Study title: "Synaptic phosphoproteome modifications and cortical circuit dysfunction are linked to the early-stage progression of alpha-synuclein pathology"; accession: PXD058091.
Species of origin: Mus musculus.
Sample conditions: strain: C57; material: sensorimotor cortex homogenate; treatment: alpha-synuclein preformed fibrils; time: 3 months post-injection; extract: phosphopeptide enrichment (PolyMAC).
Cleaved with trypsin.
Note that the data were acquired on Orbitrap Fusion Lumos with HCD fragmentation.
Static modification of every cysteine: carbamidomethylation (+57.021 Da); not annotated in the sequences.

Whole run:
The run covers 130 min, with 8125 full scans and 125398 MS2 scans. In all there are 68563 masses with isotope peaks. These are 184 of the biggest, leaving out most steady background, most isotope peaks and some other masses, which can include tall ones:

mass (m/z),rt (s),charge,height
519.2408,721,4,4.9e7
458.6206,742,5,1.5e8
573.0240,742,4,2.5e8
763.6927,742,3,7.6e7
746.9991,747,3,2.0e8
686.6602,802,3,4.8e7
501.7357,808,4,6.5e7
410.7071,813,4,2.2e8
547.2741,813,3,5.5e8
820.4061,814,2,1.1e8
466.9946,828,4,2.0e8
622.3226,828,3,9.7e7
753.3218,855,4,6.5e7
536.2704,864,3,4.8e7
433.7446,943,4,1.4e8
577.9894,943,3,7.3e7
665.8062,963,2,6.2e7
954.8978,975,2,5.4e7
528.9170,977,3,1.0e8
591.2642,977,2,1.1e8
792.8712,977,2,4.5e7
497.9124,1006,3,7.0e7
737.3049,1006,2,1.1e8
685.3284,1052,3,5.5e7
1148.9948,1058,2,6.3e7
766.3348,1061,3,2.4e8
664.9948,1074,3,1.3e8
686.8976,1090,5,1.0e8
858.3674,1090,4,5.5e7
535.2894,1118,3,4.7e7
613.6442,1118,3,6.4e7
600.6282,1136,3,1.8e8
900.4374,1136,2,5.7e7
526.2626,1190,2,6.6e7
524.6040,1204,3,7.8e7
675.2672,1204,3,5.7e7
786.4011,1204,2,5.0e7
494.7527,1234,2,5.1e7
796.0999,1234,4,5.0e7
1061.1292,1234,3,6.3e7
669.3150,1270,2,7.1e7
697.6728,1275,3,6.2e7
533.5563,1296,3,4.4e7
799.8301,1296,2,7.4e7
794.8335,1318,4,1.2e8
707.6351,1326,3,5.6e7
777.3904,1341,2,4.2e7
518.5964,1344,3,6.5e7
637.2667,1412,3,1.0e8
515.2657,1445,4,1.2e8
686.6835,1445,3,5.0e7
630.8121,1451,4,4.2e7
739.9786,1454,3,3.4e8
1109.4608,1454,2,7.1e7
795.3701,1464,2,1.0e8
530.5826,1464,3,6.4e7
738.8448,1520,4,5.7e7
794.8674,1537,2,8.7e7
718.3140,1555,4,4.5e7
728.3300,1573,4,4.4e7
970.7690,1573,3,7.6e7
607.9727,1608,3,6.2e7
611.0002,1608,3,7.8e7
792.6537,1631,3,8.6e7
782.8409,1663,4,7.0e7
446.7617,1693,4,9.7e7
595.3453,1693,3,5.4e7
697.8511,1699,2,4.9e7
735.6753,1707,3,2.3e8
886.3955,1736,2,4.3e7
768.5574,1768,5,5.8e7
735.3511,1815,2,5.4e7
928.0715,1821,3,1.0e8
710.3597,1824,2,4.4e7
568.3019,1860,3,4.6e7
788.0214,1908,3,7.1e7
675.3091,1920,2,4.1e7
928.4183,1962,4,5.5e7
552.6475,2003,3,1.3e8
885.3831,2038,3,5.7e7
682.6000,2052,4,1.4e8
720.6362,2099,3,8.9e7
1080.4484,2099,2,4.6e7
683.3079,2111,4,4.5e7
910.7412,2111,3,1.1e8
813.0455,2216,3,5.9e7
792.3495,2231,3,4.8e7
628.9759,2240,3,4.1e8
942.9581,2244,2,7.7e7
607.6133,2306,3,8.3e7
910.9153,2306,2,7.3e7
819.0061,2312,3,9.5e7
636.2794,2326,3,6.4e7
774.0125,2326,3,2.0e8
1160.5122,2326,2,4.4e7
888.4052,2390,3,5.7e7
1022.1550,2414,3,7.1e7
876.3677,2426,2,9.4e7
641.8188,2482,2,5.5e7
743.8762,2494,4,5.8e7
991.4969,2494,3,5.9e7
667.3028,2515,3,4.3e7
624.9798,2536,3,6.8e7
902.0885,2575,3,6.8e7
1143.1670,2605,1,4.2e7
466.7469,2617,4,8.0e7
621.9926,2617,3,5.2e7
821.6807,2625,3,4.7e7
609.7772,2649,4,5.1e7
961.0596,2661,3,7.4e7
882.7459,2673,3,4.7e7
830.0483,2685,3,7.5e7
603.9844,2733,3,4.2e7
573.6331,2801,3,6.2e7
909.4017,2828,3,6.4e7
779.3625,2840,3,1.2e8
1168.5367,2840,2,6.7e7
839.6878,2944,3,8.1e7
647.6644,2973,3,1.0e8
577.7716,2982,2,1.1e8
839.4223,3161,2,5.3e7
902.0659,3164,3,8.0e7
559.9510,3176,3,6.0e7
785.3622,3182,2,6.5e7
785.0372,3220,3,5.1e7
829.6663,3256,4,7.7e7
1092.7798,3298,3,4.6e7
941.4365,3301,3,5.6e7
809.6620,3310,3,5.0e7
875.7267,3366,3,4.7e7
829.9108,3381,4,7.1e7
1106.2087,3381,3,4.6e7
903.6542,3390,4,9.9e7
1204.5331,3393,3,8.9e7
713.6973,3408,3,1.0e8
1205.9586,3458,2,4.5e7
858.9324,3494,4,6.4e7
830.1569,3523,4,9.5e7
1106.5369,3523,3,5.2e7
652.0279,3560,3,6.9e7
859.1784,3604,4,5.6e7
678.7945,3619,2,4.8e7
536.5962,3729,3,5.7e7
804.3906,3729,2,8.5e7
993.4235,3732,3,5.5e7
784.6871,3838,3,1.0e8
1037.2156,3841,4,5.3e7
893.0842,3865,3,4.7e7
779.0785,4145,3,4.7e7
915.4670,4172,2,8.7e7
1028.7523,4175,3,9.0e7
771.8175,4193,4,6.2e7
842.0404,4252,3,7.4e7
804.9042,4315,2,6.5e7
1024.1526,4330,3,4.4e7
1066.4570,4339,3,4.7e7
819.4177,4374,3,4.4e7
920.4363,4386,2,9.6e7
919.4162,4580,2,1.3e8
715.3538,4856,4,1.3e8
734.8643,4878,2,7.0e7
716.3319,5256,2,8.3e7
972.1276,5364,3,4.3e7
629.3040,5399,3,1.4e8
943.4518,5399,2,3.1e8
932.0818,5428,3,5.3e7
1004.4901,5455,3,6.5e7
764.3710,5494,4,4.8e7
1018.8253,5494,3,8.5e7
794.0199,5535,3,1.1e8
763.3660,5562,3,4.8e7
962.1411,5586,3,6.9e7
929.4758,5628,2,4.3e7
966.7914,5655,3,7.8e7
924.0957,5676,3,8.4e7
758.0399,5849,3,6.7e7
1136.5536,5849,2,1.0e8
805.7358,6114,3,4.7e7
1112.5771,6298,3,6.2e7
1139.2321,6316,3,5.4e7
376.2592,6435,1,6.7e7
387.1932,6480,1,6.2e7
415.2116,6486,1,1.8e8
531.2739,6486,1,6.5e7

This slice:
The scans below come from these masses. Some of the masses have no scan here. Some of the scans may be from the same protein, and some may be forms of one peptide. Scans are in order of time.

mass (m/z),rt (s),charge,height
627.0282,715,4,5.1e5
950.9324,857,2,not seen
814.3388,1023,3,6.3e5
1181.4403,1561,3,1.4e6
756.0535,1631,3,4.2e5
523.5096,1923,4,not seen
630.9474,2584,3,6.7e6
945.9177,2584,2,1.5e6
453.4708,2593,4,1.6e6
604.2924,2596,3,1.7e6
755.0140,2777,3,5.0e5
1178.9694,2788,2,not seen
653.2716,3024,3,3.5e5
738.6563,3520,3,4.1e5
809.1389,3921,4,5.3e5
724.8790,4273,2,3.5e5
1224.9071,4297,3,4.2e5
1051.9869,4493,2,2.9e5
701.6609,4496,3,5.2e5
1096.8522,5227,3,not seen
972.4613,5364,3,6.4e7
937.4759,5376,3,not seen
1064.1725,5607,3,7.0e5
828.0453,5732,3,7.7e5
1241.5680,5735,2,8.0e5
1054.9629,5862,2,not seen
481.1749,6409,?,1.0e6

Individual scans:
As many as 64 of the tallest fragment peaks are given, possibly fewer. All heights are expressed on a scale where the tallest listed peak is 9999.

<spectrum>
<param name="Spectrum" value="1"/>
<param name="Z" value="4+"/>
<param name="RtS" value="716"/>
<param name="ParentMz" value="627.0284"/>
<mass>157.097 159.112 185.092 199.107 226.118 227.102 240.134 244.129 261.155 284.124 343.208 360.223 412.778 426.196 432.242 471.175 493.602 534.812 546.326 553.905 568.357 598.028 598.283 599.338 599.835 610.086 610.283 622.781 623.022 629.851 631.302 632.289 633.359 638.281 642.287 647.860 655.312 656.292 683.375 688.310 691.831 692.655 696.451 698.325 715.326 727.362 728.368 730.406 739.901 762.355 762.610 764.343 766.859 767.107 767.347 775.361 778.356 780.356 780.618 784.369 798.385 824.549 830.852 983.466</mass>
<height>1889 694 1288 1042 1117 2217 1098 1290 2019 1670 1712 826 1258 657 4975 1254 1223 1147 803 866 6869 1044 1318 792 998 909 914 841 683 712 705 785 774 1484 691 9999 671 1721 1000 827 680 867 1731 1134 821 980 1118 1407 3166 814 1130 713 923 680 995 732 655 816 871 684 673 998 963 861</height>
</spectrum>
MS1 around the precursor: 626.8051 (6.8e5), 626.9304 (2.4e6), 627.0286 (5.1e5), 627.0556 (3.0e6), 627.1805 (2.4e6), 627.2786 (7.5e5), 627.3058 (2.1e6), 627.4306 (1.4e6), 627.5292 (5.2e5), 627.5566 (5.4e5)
Top candidate: QSVEASGHHAHHQSDS(ph)PSSVVNK
Match probability: 0.25
Could also be: QS(ph)VEASGHHAHHQSDSPSSVVNK, probability 0.20; QSVEAS(ph)GHHAHHQSDSPSSVVNK, probability 0.05; QSVEASGHHAHHQS(ph)DSPSSVVNK, probability 0.05; another sequence or form, probability 0.45
The fragments leave the site open.
Fragment matches for the first candidate:
244.13: y2-NH3
261.16: y2
360.22: y3
426.20: b4-H2O
546.33: y5
622.78: parent-NH3++++
633.36: y6
730.41: y7
778.36: b8-H2O

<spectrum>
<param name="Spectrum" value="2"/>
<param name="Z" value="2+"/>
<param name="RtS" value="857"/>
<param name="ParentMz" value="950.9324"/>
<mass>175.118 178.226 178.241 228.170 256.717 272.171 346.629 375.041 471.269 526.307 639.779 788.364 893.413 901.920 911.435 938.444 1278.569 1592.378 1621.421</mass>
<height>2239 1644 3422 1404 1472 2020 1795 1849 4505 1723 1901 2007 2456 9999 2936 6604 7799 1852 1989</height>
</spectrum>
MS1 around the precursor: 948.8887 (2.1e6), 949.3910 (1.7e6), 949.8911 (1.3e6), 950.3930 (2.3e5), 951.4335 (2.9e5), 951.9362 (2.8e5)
Top candidate: KVS(ph)VEPQDSHQDAQPR
Match probability: 0.90
Fragment matches:
175.12: y1
228.17: b2
272.17: y2
471.27: y4
788.36: y14-H3PO4++
938.44: y8
1278.57: y11

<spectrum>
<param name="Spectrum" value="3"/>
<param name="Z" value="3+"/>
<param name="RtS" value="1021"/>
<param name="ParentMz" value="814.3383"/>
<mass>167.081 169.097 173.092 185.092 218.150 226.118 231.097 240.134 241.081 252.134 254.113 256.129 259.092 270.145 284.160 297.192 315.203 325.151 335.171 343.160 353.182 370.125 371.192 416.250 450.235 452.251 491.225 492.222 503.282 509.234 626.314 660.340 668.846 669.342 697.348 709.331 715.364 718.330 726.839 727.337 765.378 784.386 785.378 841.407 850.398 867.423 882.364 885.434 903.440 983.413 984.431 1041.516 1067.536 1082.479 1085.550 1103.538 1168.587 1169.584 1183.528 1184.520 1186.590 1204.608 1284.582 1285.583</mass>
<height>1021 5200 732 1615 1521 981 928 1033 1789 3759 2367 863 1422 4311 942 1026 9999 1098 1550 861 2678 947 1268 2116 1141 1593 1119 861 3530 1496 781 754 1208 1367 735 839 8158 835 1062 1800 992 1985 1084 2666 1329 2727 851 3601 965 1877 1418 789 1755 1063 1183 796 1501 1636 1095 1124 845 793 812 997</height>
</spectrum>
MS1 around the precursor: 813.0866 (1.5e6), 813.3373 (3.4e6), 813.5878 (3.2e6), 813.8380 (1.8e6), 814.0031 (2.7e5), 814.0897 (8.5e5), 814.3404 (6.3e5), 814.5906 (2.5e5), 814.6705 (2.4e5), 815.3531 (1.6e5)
Top candidate: LQGT(ph)PECSLRY(ph)CTDPSTAPK
Match probability: 0.20
Could also be: LQGT(ph)PECS(ph)LRYCTDPSTAPK, probability 0.15; LQGTPECS(ph)LRY(ph)CTDPSTAPK, probability 0.15; another sequence or form, probability 0.50
The fragments leave the site open.
Fragment matches for the first candidate:
252.13: int TAP-H2O
270.15: int TAP
297.19: y3-H2O
315.20: y3
416.25: y4
503.28: y5
697.35: y7-H2O
715.36: y7

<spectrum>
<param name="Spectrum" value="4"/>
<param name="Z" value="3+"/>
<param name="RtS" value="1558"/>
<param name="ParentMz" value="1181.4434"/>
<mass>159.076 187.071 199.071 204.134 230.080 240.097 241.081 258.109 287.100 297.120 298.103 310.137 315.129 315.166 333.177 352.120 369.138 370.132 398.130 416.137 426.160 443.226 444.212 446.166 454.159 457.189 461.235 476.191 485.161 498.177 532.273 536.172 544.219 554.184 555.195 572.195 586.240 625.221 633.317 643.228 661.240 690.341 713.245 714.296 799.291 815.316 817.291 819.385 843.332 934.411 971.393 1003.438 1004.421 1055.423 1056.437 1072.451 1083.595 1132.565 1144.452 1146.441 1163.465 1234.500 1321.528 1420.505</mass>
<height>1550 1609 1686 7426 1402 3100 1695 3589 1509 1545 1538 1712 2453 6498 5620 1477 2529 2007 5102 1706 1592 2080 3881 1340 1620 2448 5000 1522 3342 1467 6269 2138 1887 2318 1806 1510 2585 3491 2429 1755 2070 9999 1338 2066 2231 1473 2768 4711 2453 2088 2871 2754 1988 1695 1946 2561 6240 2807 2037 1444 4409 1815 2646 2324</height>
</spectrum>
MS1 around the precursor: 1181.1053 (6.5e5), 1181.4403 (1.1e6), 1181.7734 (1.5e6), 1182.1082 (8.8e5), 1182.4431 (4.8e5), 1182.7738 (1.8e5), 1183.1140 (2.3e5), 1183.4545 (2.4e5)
Top candidate: EGGGDSSASSPTEEEQEQGEMSACS(ph)DEGTAQEGK via the M+1 peak
Match probability: 0.90
Fragment matches:
159.08: a2
187.07: b2
204.13: y2
240.10: int EQ-H2O
258.11: int EQ
287.10: int GGGD
297.12: int EQG-H2O
315.13: int EQG
315.17: y3-H2O
333.18: y3
398.13: b5-H2O
416.14: b5
443.23: y4-H2O
444.21: y4-NH3
457.19: int PTEE
461.24: y4
485.16: b6-H2O
532.27: y5
572.20: b7-H2O
633.32: y6
643.23: b8-H2O
661.24: b8
690.34: y7
714.30: int PTEEEQ
817.29: b10-H2O
819.39: y8
934.41: y9
1003.44: y10-H3PO4
1163.47: y11-H3PO4
1234.50: y12-H3PO4
1321.53: y13-H3PO4

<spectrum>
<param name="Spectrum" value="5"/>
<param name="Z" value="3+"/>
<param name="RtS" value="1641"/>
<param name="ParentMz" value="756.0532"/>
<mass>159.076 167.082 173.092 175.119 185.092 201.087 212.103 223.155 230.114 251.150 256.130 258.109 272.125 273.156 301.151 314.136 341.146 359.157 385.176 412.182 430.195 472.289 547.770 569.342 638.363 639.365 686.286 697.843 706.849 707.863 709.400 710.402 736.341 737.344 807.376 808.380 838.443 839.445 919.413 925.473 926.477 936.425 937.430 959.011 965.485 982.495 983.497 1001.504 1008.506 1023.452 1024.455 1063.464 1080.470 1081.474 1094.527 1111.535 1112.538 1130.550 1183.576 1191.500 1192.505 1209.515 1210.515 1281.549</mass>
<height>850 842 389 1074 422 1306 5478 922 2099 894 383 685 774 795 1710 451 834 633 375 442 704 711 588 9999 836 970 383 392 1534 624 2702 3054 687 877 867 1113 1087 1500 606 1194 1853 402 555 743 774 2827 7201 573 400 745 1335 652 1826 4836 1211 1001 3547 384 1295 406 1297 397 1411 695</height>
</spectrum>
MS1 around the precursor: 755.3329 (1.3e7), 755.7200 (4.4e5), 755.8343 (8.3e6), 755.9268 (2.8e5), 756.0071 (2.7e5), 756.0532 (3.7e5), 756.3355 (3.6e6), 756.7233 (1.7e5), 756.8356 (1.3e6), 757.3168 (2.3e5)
Top candidate: no peptide assigned

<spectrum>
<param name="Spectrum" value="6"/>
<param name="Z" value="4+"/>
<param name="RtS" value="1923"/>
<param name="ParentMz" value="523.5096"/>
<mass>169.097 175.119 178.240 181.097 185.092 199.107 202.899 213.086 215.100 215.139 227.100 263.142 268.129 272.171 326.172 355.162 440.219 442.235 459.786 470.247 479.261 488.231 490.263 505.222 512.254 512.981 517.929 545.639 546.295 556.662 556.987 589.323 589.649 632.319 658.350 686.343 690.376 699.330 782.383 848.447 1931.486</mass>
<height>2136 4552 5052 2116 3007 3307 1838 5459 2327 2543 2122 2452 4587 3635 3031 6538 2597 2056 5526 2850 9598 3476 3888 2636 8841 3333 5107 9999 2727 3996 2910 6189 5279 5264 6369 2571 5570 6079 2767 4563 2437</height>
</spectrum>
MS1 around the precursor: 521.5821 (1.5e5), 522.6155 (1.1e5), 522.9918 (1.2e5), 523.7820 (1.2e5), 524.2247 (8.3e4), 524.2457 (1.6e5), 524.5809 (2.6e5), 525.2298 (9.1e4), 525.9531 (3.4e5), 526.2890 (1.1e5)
Top candidate: none found

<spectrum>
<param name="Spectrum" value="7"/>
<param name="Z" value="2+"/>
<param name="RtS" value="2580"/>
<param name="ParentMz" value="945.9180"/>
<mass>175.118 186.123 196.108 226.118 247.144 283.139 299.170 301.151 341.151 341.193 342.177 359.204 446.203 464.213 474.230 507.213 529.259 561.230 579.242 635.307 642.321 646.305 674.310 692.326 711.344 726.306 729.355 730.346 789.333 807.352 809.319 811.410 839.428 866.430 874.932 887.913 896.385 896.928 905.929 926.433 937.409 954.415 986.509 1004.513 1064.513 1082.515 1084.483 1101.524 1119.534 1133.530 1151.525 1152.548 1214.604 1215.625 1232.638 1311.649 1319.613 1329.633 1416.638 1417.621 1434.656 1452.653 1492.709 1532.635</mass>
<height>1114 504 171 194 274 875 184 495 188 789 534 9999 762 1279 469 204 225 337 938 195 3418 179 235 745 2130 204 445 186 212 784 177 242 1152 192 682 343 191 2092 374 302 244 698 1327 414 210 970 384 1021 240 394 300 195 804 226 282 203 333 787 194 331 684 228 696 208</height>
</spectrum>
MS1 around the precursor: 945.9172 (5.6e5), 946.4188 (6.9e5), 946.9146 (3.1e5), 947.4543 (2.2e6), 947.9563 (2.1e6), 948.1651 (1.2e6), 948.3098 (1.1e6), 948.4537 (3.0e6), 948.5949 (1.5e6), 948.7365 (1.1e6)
Top candidate: DGKYDLDFKS(ph)PADPSR
Match probability: 0.99
Fragment matches:
175.12: y1
186.12: int GK
283.14: b3-H2O
301.15: b3
341.19: y3-H2O
342.18: y3-NH3
359.20: y3
446.20: b4-H2O
464.21: b4
474.23: y4
561.23: b5-H2O
579.24: b5
642.32: y6
674.31: b6-H2O
692.33: b6
711.34: y7-H3PO4
807.35: b7
809.32: y7
896.93: parent-H3PO4++
937.41: y8
954.42: b8
986.51: y9-H3PO4
1064.51: b9-H2O
1082.52: b9
1084.48: y9
1101.52: y10-H3PO4
1329.63: y12-H3PO4
1434.66: b13-H3PO4
1492.71: y13-H3PO4
1532.64: b13

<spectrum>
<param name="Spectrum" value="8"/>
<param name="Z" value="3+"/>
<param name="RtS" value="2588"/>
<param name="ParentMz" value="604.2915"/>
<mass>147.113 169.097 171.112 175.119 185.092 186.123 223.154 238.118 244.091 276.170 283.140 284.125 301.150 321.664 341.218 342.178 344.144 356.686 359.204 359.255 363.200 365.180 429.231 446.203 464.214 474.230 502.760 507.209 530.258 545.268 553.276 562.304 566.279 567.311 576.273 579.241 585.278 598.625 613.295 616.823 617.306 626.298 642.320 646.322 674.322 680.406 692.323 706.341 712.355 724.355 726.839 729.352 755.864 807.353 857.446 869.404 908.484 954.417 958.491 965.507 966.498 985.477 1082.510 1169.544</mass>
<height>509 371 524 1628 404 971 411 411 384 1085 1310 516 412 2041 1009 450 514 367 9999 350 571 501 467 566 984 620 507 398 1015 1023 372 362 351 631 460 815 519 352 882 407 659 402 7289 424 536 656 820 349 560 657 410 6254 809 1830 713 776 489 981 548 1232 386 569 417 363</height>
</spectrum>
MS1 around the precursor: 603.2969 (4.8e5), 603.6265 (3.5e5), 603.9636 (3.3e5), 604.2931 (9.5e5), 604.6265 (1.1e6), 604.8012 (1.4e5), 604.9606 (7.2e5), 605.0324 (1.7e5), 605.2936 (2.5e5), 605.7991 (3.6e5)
Relative to scan 7, this peptide measures about 79.97 Da lighter. The peaks in common include scan 7's b6, b7, b8, b9, y1, y3, y4 and y6. Moved by the same mass: that scan's y7 to 729.35, y8 to 857.45.
Top candidate: DGKYDLDFKSPADPSR
Match probability: 0.99
Fragment matches:
169.10: int PA
175.12: y1
185.09: int SP
186.12: int GK
276.17: int FK
283.14: b3-H2O
284.13: b3-NH3
301.15: b3
321.66: y6++
342.18: y3-NH3
344.14: int DLD
359.20: y3
363.20: int FKS
365.18: y7++
429.23: y8++
446.20: b4-H2O
464.21: b4
474.23: y4
502.76: y9++
507.21: int YDLD
545.27: y5
576.27: b10-H2O++
579.24: b5
585.28: b10++
616.82: y11++
642.32: y6
692.32: b6
726.84: b13++
729.35: y7
755.86: y13++
807.35: b7
857.45: y8
954.42: b8
1082.51: b9
1169.54: b10

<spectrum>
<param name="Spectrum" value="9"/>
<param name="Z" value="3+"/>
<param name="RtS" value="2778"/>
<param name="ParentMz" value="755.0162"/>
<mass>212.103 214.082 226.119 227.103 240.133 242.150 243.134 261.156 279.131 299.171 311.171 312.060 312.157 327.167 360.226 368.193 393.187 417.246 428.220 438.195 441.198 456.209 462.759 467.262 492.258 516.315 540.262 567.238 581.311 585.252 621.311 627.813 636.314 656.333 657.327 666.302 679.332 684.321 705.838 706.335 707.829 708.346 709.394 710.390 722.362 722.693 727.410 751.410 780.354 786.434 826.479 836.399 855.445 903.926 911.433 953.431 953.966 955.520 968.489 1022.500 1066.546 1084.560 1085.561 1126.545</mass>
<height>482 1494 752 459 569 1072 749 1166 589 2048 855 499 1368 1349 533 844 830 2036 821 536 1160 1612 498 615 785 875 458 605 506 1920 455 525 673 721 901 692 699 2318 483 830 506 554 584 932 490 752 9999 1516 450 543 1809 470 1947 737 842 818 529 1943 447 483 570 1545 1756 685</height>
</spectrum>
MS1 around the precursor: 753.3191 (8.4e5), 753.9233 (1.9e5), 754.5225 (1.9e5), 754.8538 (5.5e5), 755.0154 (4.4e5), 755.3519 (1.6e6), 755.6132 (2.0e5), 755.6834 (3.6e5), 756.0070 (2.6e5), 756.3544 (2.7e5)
Top candidate: KRQPEFS(ph)PSSQCPSAHVQL
Match probability: 0.85
Could also be: another sequence or form, probability 0.15
Fragment matches:
240.13: y4-NH3++
242.15: y2-H2O
243.13: y2-NH3
311.17: b5-H2O++
428.22: b7-H3PO4++
627.81: b11-H3PO4++
707.83: b12-H3PO4++
722.36: parent-H3PO4+++
722.69: parent-H3PO4+++ M+1
751.41: y7
786.43: b6
855.45: b7-H3PO4
903.93: b16-H3PO4++
911.43: y8
953.43: b7
1022.50: y9-NH3
1126.55: y10

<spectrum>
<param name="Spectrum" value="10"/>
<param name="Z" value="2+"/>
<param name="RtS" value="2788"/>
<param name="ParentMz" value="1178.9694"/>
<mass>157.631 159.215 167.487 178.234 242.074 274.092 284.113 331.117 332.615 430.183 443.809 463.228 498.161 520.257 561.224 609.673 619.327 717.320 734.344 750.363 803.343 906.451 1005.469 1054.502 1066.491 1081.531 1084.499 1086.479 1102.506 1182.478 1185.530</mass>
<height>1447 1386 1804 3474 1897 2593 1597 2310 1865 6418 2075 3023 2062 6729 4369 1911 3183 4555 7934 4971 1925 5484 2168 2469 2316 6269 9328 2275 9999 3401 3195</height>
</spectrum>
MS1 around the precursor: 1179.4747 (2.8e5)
Top candidate: GSDYSWSYQT(ph)PPSSPSSSNSR
Match probability: 0.45
Could also be: GSDYSWSYQTPPSS(ph)PSSSNSR, probability 0.30; GSDYSWSYQTPPS(ph)SPSSSNSR, probability 0.05; another sequence or form, probability 0.20
The fragments leave the site open.
Fragment matches for the first candidate:
242.07: b3-H2O
463.23: y4
717.32: y7-NH3
734.34: y7
1005.47: y10
1084.50: y11-H2O
1102.51: y11
1185.53: y12-H3PO4

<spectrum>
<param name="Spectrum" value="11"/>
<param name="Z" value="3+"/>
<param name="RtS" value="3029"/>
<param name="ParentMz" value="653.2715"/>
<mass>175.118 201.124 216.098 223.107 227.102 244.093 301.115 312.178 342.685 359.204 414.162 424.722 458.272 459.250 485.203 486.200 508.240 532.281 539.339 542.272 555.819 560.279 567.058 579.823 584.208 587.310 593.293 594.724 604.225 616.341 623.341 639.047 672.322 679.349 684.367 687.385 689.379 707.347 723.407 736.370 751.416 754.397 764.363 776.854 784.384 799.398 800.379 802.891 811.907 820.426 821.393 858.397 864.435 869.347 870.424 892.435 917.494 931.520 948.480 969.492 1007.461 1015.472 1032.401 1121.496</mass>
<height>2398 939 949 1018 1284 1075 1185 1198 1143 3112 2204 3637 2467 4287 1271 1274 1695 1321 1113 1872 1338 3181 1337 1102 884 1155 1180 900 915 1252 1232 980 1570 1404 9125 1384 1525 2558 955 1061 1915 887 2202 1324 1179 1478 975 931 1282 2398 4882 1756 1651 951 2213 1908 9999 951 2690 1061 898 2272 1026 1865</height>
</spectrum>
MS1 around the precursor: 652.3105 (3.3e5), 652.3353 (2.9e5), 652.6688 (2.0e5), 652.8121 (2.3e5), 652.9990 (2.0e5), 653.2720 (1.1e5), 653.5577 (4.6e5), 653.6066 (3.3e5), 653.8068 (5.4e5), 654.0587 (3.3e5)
Top candidate: GSYS(ph)FDDHVADPEVPSR
Match probability: 0.95
Fragment matches:
175.12: y1
342.69: y6++
359.20: y3
458.27: y4
587.31: y5
684.37: y6
776.85: y14-H3PO4++
799.40: y7
858.40: y15-H3PO4++
870.42: y8
969.49: y9

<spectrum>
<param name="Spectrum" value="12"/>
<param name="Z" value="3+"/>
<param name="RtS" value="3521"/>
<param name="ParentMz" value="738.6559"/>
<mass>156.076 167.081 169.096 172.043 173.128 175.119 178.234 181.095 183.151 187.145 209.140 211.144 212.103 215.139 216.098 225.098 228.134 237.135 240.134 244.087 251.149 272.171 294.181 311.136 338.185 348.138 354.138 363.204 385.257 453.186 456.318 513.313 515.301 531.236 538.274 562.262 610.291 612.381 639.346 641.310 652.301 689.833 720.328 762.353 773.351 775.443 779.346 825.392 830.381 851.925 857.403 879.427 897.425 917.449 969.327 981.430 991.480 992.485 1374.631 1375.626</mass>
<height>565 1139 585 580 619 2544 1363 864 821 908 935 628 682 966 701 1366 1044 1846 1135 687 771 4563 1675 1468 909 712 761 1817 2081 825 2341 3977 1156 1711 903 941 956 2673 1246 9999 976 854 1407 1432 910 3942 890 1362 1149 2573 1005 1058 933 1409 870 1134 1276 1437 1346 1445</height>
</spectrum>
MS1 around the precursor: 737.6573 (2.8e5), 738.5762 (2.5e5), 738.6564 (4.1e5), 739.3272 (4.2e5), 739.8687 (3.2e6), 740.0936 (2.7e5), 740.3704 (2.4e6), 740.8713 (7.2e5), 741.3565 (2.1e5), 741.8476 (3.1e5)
Top candidate: HVTSLTGEDS(ph)DGCYVQLPR
Match probability: 0.75
Could also be: HVTS(ph)LTGEDSDGCYVQLPR, probability 0.15; HVTSLT(ph)GEDSDGCYVQLPR, probability 0.05
The fragments leave the site open.
Fragment matches for the first candidate:
175.12: y1
209.14: a2
237.14: b2
272.17: y2
338.19: b3
385.26: y3
513.31: y4
612.38: y5
639.35: b6
775.44: y6
992.49: y8

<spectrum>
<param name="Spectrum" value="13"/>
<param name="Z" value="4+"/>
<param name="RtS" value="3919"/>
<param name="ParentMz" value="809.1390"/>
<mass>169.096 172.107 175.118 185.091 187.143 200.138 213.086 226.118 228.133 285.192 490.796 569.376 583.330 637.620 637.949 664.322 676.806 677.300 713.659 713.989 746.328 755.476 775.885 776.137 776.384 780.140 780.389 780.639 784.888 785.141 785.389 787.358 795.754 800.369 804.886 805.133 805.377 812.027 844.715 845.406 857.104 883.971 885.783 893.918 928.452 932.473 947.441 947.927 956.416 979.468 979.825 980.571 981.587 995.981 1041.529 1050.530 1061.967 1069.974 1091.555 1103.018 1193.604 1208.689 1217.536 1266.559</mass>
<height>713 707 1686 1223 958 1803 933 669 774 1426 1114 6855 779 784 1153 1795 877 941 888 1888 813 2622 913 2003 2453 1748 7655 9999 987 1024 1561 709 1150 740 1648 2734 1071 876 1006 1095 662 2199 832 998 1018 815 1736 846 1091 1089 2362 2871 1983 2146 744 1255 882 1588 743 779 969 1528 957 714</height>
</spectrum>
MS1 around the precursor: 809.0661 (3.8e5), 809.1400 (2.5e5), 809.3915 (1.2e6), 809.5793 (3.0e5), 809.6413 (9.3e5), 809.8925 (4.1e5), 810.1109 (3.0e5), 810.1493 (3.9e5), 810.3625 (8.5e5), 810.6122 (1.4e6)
Top candidate: QAGSHSNSFRLS(ph)N(deam)GRTEDVEPQSVPLLAR
Match probability: 0.65
Could also be: QAGS(ph)HSNSFRLSNGRTEDVEPQSVPLLAR via the M+1 peak, probability 0.05; QAGSHS(ph)NSFRLSNGRTEDVEPQSVPLLAR via the M+1 peak, probability 0.05; another sequence or form, probability 0.25
Fragment matches for the first candidate:
172.11: a2
175.12: y1
285.19: y5++
490.80: y9++
569.38: y5
755.48: y7
804.89: parent-NH3++++
805.13: parent-NH3++++ M+1
805.38: parent-NH3++++ M+2
883.97: y16++
932.47: y17-H2O++
980.57: y9
1208.69: y11

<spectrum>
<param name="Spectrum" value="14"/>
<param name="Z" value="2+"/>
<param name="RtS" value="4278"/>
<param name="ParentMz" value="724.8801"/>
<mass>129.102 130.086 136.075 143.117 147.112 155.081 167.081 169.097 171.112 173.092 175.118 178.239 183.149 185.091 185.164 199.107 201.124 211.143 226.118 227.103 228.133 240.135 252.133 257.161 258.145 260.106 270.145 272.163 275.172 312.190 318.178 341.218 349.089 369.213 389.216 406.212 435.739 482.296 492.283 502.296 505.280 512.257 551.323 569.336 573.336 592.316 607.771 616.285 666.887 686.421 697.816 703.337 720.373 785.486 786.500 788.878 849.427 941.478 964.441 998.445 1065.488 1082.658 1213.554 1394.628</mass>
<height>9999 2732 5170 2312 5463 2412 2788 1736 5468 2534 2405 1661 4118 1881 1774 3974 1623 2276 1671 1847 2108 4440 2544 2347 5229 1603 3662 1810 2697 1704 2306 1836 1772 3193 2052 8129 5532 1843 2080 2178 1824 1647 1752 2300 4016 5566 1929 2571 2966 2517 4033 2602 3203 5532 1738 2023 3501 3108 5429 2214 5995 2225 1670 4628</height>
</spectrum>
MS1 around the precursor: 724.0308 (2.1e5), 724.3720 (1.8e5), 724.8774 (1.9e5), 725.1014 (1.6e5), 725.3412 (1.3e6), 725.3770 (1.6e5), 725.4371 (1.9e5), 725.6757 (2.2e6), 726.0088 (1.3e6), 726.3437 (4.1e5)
Top candidate: QAS(ph)PSIVIALAGNK
Match probability: 0.98
Fragment matches:
129.10: y1-H2O
130.09: y1-NH3
147.11: y1
318.18: y3
349.09: b3-H2O
389.22: y4
502.30: y5
573.34: y6
686.42: y7
785.49: y8
1082.66: y11

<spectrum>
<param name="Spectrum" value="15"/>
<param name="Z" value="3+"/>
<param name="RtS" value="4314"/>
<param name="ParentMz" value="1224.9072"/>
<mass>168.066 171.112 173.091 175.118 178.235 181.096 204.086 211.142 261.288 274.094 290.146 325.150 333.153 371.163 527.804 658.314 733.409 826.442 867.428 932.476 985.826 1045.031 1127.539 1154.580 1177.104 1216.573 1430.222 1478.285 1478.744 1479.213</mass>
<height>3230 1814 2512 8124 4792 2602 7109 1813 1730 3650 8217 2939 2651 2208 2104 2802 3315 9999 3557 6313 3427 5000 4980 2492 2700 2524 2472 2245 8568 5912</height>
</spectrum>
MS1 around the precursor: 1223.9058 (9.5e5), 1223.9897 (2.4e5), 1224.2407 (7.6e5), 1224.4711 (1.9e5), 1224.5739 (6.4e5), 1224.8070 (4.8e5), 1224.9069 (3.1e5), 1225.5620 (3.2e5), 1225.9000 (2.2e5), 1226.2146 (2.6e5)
Top candidate: TAST(ph)PT(ph)PPQTGGSLEPQPNGESPQVAVIIRPDDR
Match probability: 0.15
Could also be: TAST(ph)PTPPQTGGS(ph)LEPQPNGESPQVAVIIRPDDR, probability 0.10; TASTPT(ph)PPQTGGS(ph)LEPQPNGESPQVAVIIRPDDR, probability 0.10; TAS(ph)TPT(ph)PPQTGGSLEPQPNGESPQVAVIIRPDDR, probability 0.05; another sequence or form, probability 0.60
The fragments leave the site open.
Fragment matches for the first candidate:
173.09: b2
175.12: y1
290.15: y2
527.80: y9++
733.41: y13++
826.44: y15++

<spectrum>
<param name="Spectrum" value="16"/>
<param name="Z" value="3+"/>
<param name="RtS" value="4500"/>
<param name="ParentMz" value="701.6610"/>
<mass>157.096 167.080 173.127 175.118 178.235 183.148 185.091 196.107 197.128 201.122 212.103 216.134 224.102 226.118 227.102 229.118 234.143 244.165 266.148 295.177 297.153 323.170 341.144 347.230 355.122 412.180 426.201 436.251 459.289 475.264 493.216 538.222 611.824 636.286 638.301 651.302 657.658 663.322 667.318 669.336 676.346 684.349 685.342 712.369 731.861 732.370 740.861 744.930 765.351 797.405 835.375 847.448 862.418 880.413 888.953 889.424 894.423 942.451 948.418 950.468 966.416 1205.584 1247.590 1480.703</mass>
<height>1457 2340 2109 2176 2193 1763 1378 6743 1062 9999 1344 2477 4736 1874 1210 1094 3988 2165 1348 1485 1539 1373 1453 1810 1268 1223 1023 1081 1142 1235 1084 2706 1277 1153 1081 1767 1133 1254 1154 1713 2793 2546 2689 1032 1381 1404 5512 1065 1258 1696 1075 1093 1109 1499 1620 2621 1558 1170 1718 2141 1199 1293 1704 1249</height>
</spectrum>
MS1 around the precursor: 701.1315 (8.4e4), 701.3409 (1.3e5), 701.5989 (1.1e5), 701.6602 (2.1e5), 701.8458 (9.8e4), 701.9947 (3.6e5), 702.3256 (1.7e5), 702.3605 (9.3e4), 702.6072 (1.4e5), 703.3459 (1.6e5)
Top candidate: DIS(ph)NLEENDETRFILSK
Match probability: 0.90
Fragment matches:
201.12: a2
216.13: y2-H2O
229.12: b2
234.14: y2
347.23: y3
412.18: b4-H3PO4
611.82: y10++
676.35: y11++
731.86: y12-H2O++
740.86: y12++
797.41: y13++
888.95: y15-H3PO4++
1480.70: y12

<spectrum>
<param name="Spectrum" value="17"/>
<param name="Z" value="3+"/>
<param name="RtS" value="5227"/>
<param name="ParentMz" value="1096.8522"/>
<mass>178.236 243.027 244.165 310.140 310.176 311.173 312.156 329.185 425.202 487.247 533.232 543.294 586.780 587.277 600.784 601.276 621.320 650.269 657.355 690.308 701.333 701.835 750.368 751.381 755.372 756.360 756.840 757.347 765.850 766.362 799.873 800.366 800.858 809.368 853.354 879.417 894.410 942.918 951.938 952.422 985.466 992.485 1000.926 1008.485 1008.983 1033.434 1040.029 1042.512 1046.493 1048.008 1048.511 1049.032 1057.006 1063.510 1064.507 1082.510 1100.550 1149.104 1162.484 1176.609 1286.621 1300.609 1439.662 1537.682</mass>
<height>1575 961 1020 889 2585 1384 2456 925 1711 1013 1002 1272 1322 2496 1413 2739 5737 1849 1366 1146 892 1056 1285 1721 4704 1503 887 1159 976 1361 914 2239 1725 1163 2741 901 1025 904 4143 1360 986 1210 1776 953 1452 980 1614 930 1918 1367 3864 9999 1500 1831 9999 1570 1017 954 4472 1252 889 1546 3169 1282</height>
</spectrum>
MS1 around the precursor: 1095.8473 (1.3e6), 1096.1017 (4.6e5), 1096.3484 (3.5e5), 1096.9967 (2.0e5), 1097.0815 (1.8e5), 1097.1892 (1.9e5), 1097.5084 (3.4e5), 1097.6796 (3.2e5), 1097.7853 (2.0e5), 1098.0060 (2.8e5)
Top candidate: VTQREHS(ph)NEHVTESVADLLALEEPVDYK
Match probability: 0.45
Could also be: VTQREHSNEHVTES(ph)VADLLALEEPVDYK, probability 0.25; VTQREHSNEHVT(ph)ESVADLLALEEPVDYK, probability 0.15
The fragments leave the site open.
Fragment matches for the first candidate:
310.18: y2
311.17: b3-H2O
312.16: b3-NH3
329.19: b3
425.20: y3
600.78: b10-H3PO4++
621.32: y5
690.31: b11-H2O++
750.37: y6
751.38: b6
879.42: y7
942.92: b16++
992.49: y8
1046.49: y9-NH3
1063.51: y9
1064.51: b19-H3PO4++
1176.61: y10

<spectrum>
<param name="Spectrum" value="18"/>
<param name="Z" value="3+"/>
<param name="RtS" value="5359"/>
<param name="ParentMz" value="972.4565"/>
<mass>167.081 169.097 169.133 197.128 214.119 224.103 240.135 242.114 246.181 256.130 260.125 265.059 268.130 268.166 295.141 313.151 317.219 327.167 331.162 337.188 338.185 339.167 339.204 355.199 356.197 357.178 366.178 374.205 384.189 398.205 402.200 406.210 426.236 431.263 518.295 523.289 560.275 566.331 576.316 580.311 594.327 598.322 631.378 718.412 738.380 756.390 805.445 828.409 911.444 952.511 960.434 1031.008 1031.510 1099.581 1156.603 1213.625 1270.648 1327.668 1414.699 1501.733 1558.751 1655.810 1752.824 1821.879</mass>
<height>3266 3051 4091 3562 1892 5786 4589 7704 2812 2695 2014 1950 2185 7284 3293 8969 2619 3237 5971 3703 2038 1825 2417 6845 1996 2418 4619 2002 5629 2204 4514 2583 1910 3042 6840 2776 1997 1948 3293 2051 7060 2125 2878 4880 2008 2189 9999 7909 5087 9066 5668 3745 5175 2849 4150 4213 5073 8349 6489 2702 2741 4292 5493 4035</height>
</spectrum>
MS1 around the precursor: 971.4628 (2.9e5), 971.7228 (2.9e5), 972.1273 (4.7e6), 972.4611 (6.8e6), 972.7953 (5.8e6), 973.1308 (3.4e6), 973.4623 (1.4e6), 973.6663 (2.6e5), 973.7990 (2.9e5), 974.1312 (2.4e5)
Top candidate: LQCTQGKDYSDALDILIES(ph)SKEHGK
Match probability: 0.25
Could also be: LQCTQGKDYSDALDILIESS(ph)KEHGK, probability 0.10; LQCTQGKDY(ph)SDALDILIESSKEHGK, probability 0.10; another sequence or form, probability 0.55
The fragments leave the site open.
Fragment matches for the first candidate:
580.31: y5-H2O
598.32: y5
911.44: b16++
1821.88: b16

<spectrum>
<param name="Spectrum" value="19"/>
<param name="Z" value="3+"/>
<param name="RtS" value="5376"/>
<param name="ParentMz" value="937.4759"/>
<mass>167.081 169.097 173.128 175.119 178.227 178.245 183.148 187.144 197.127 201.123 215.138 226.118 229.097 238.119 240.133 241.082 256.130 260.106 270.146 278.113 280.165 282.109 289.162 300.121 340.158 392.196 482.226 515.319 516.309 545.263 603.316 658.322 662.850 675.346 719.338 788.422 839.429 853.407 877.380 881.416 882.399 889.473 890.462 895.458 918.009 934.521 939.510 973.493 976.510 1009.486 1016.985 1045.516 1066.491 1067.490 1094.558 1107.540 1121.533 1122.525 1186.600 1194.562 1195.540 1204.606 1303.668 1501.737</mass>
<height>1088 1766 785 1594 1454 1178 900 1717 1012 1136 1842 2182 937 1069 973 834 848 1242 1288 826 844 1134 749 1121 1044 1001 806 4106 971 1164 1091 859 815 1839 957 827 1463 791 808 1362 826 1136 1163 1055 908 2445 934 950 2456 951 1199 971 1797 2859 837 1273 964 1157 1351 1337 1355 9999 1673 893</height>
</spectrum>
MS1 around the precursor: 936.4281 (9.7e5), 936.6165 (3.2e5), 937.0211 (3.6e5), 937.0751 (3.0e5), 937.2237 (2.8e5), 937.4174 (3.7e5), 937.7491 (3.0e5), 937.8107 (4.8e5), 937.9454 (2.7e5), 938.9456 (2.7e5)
Top candidate: IKS(ph)PAISTENISSVVPMSTLCPLGTK
Match probability: 0.60
Could also be: IKSPAIS(ph)TENISSVVPMSTLCPLGTK, probability 0.15; IKSPAIST(ph)ENISSVVPMSTLCPLGTK, probability 0.05; another sequence or form, probability 0.20
The fragments leave the site open.
Fragment matches for the first candidate:
201.12: y4-NH3++
515.32: y5
658.32: y6-NH3
675.35: y6
788.42: y7
889.47: y8
976.51: y9
1107.54: y10
1121.53: b10
1186.60: y11-H2O
1204.61: y11
1303.67: y12

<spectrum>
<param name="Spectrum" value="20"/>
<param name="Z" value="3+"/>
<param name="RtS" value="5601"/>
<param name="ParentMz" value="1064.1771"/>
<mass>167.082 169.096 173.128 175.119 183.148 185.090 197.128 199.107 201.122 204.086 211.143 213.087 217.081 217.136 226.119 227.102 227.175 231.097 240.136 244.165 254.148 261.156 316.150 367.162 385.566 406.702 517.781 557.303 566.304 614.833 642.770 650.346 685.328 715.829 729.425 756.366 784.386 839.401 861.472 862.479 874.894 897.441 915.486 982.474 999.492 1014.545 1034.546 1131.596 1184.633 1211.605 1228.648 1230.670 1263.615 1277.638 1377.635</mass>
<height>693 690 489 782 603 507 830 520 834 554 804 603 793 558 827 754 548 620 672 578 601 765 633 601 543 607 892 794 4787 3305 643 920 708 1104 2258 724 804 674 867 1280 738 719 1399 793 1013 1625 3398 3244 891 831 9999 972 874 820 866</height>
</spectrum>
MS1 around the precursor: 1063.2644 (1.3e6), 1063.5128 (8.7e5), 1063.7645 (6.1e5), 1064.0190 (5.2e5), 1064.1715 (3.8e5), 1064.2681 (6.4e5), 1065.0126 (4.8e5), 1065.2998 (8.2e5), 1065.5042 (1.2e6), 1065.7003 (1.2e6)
Top candidate: HTGEKPYECAECGKSFSVNSVLRLHER
Match probability: 0.35
Could also be: another sequence or form, probability 0.65
Fragment matches:
175.12: y1
204.09: b4-H2O++
642.77: b11-H2O++

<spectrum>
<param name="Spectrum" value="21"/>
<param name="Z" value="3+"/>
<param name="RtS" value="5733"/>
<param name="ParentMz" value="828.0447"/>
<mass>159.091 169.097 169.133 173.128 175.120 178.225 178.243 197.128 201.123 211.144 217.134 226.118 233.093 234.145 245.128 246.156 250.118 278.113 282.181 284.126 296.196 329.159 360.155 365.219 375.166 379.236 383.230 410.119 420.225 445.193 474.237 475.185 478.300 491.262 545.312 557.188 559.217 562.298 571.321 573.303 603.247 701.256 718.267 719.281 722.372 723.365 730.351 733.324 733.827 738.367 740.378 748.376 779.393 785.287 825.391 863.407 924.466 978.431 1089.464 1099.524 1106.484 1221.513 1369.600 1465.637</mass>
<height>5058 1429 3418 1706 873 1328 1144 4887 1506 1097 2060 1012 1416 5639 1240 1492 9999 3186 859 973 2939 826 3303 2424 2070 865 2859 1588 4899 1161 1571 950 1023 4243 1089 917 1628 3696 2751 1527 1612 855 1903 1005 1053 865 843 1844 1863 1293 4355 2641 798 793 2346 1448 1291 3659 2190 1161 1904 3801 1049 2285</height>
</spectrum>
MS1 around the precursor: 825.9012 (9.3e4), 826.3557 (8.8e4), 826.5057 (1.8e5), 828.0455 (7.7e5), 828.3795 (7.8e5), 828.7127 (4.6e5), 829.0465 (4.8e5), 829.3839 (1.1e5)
Top candidate: NYPVVSIEDPFDQDDWAAWSK
Match probability: 0.99
Fragment matches:
159.09: W immonium
169.13: int PV-CO
173.13: int SI-CO
197.13: int PV
201.12: int SI
217.13: int PF-CO
234.15: y2
245.13: int PF
250.12: a2
278.11: b2
296.20: int PVV
329.16: int WAA
360.16: int DPF
375.17: b3
383.23: int PVVS
420.23: y3
445.19: int SIED
474.24: b4
475.19: int DPFD
491.26: y4
562.30: y5
573.30: b5
718.27: int PFDQDD
733.32: y12++
733.83: y12++ M+1
748.38: y6
863.41: y7
978.43: y8
1089.46: y9-NH3
1106.48: y9
1221.51: y10
1465.64: y12

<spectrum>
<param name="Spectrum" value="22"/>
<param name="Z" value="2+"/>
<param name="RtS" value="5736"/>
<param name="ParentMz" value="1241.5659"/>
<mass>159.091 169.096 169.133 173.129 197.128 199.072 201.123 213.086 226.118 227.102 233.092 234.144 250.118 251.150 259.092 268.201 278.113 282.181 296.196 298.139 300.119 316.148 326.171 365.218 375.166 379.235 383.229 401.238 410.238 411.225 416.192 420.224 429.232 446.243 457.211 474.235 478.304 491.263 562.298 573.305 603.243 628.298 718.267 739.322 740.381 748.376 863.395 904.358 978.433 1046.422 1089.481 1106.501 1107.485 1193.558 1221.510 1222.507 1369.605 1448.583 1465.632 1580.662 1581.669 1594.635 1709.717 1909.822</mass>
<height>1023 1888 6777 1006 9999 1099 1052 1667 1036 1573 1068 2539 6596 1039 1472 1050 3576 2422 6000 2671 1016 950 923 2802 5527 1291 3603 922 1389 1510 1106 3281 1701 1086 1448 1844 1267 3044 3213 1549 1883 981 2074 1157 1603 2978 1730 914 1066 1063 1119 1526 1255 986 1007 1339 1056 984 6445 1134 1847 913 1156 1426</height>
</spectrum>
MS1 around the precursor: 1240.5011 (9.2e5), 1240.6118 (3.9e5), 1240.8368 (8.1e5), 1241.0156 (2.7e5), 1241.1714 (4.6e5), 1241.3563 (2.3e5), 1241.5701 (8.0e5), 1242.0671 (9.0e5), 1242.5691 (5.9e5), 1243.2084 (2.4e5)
The same neutral mass as scan 21, at another charge and at about the same time. Recurring here: that scan's y4, y5, y6, y7, y8, y9, y10 and y12.
Top candidate: NYPVVSIEDPFDQDDWAAWSK
Match probability: 0.99
Fragment matches:
159.09: W immonium
169.13: int PV-CO
173.13: int SI-CO
197.13: int PV
201.12: int SI
213.09: int DP
234.14: y2
250.12: a2
278.11: b2
296.20: int PVV
375.17: b3
383.23: int PVVS
416.19: int AAWS
420.22: y3
429.23: int VSIE
446.24: a4
457.21: b4-NH3
474.24: b4
491.26: y4
562.30: y5
573.31: b5
603.24: int PFDQD
718.27: int PFDQDD
748.38: y6
863.40: y7
978.43: y8
1106.50: y9
1221.51: y10
1222.51: y10 M+1
1465.63: y12
1580.66: y13
1581.67: y13 M+1
1709.72: y14
1909.82: y16

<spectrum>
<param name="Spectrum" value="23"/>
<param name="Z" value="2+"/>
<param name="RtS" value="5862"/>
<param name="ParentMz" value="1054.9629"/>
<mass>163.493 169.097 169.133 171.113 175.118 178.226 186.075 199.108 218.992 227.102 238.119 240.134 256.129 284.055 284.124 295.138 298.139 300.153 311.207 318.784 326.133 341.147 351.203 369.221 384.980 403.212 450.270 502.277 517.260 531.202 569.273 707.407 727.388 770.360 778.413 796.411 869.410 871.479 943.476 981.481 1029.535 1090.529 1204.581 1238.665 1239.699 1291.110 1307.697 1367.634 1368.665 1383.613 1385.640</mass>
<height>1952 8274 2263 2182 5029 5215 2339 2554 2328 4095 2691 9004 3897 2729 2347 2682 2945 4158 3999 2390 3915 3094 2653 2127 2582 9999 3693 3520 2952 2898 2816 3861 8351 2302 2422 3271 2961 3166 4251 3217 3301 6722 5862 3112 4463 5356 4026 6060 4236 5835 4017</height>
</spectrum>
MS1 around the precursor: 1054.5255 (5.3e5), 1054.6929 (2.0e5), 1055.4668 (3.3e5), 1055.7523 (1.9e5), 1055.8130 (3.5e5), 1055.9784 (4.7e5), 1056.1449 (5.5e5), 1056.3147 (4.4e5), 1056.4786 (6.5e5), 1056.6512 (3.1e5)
Top candidate: ATENDIYNFFS(ph)PLNPMR
Match probability: 0.99
Fragment matches:
175.12: y1
284.12: b3-H2O
403.21: y3
517.26: y4
531.20: b5
727.39: y6
796.41: y7-H3PO4
943.48: y8-H3PO4
1204.58: y10-H3PO4
1367.63: y11-H3PO4

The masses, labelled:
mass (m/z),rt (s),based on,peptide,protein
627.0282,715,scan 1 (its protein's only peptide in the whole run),QSVEASGHHAHHQSDS(ph)PSSVVNK (only a guess),"Dcaf6, if the peptide is right (rests on one peptide)"
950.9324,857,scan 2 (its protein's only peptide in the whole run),KVS(ph)VEPQDSHQDAQPR,Slco2b1 (rests on one peptide)
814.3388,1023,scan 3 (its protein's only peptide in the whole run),LQGT(ph)PECSLRY(ph)CTDPSTAPK (only a guess),"Gp2, if the peptide is right (rests on one peptide)"
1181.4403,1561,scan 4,EGGGDSSASSPTEEEQEQGEMSACS(ph)DEGTAQEGK via the M+1 peak,Marcksl1
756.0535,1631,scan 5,not assigned,-
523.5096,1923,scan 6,not assigned,-
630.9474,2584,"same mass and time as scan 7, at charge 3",DGKYDLDFKS(ph)PADPSR,Eno2
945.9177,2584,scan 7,DGKYDLDFKS(ph)PADPSR,Eno2
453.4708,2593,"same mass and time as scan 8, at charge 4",DGKYDLDFKSPADPSR,Eno2
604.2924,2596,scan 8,DGKYDLDFKSPADPSR,Eno2
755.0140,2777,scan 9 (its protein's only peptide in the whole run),KRQPEFS(ph)PSSQCPSAHVQL,Grm1 (rests on one peptide)
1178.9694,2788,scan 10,GSDYSWSYQT(ph)PPSSPSSSNSR (site uncertain),Mtss2
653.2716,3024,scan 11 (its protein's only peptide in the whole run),GSYS(ph)FDDHVADPEVPSR,Hivep3 (rests on one peptide)
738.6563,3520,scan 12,HVTSLTGEDS(ph)DGCYVQLPR (site uncertain),Cckbr
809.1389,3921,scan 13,QAGSHSNSFRLS(ph)N(deam)GRTEDVEPQSVPLLAR (uncertain),"Ptpra, if the peptide is right"
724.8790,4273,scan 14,QAS(ph)PSIVIALAGNK,Rab5b
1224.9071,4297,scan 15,TAST(ph)PT(ph)PPQTGGSLEPQPNGESPQVAVIIRPDDR (only a guess),"Eif4g1, if the peptide is right"
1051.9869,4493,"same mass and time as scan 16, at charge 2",DIS(ph)NLEENDETRFILSK,Slc6a17
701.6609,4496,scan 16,DIS(ph)NLEENDETRFILSK,Slc6a17
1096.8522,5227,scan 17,VTQREHS(ph)NEHVTESVADLLALEEPVDYK (site uncertain),Slc6a17
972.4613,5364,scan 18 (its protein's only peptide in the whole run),LQCTQGKDYSDALDILIES(ph)SKEHGK (only a guess),"Cyp26b1, if the peptide is right (rests on one peptide)"
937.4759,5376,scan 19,IKS(ph)PAISTENISSVVPMSTLCPLGTK (uncertain),"Rasgrp1, if the peptide is right"
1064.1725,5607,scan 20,HTGEKPYECAECGKSFSVNSVLRLHER (only a guess),-
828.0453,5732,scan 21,NYPVVSIEDPFDQDDWAAWSK,Eno2
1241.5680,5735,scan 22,NYPVVSIEDPFDQDDWAAWSK,Eno2
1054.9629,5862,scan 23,ATENDIYNFFS(ph)PLNPMR,Hnrnph2
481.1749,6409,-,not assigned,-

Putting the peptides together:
- Scans 7, 8, 21 and 22: 2 peptides of Gamma-enolase (Eno2, P17183). These scans cover residues 254-269 and 286-306 of its 434 residues.
- Scans 16 and 17: 2 peptides of Sodium-dependent neutral amino acid transporter SLC6A17 (Slc6a17, Q8BJI1). These scans cover residues 7-34 and 663-679 of its 727 residues.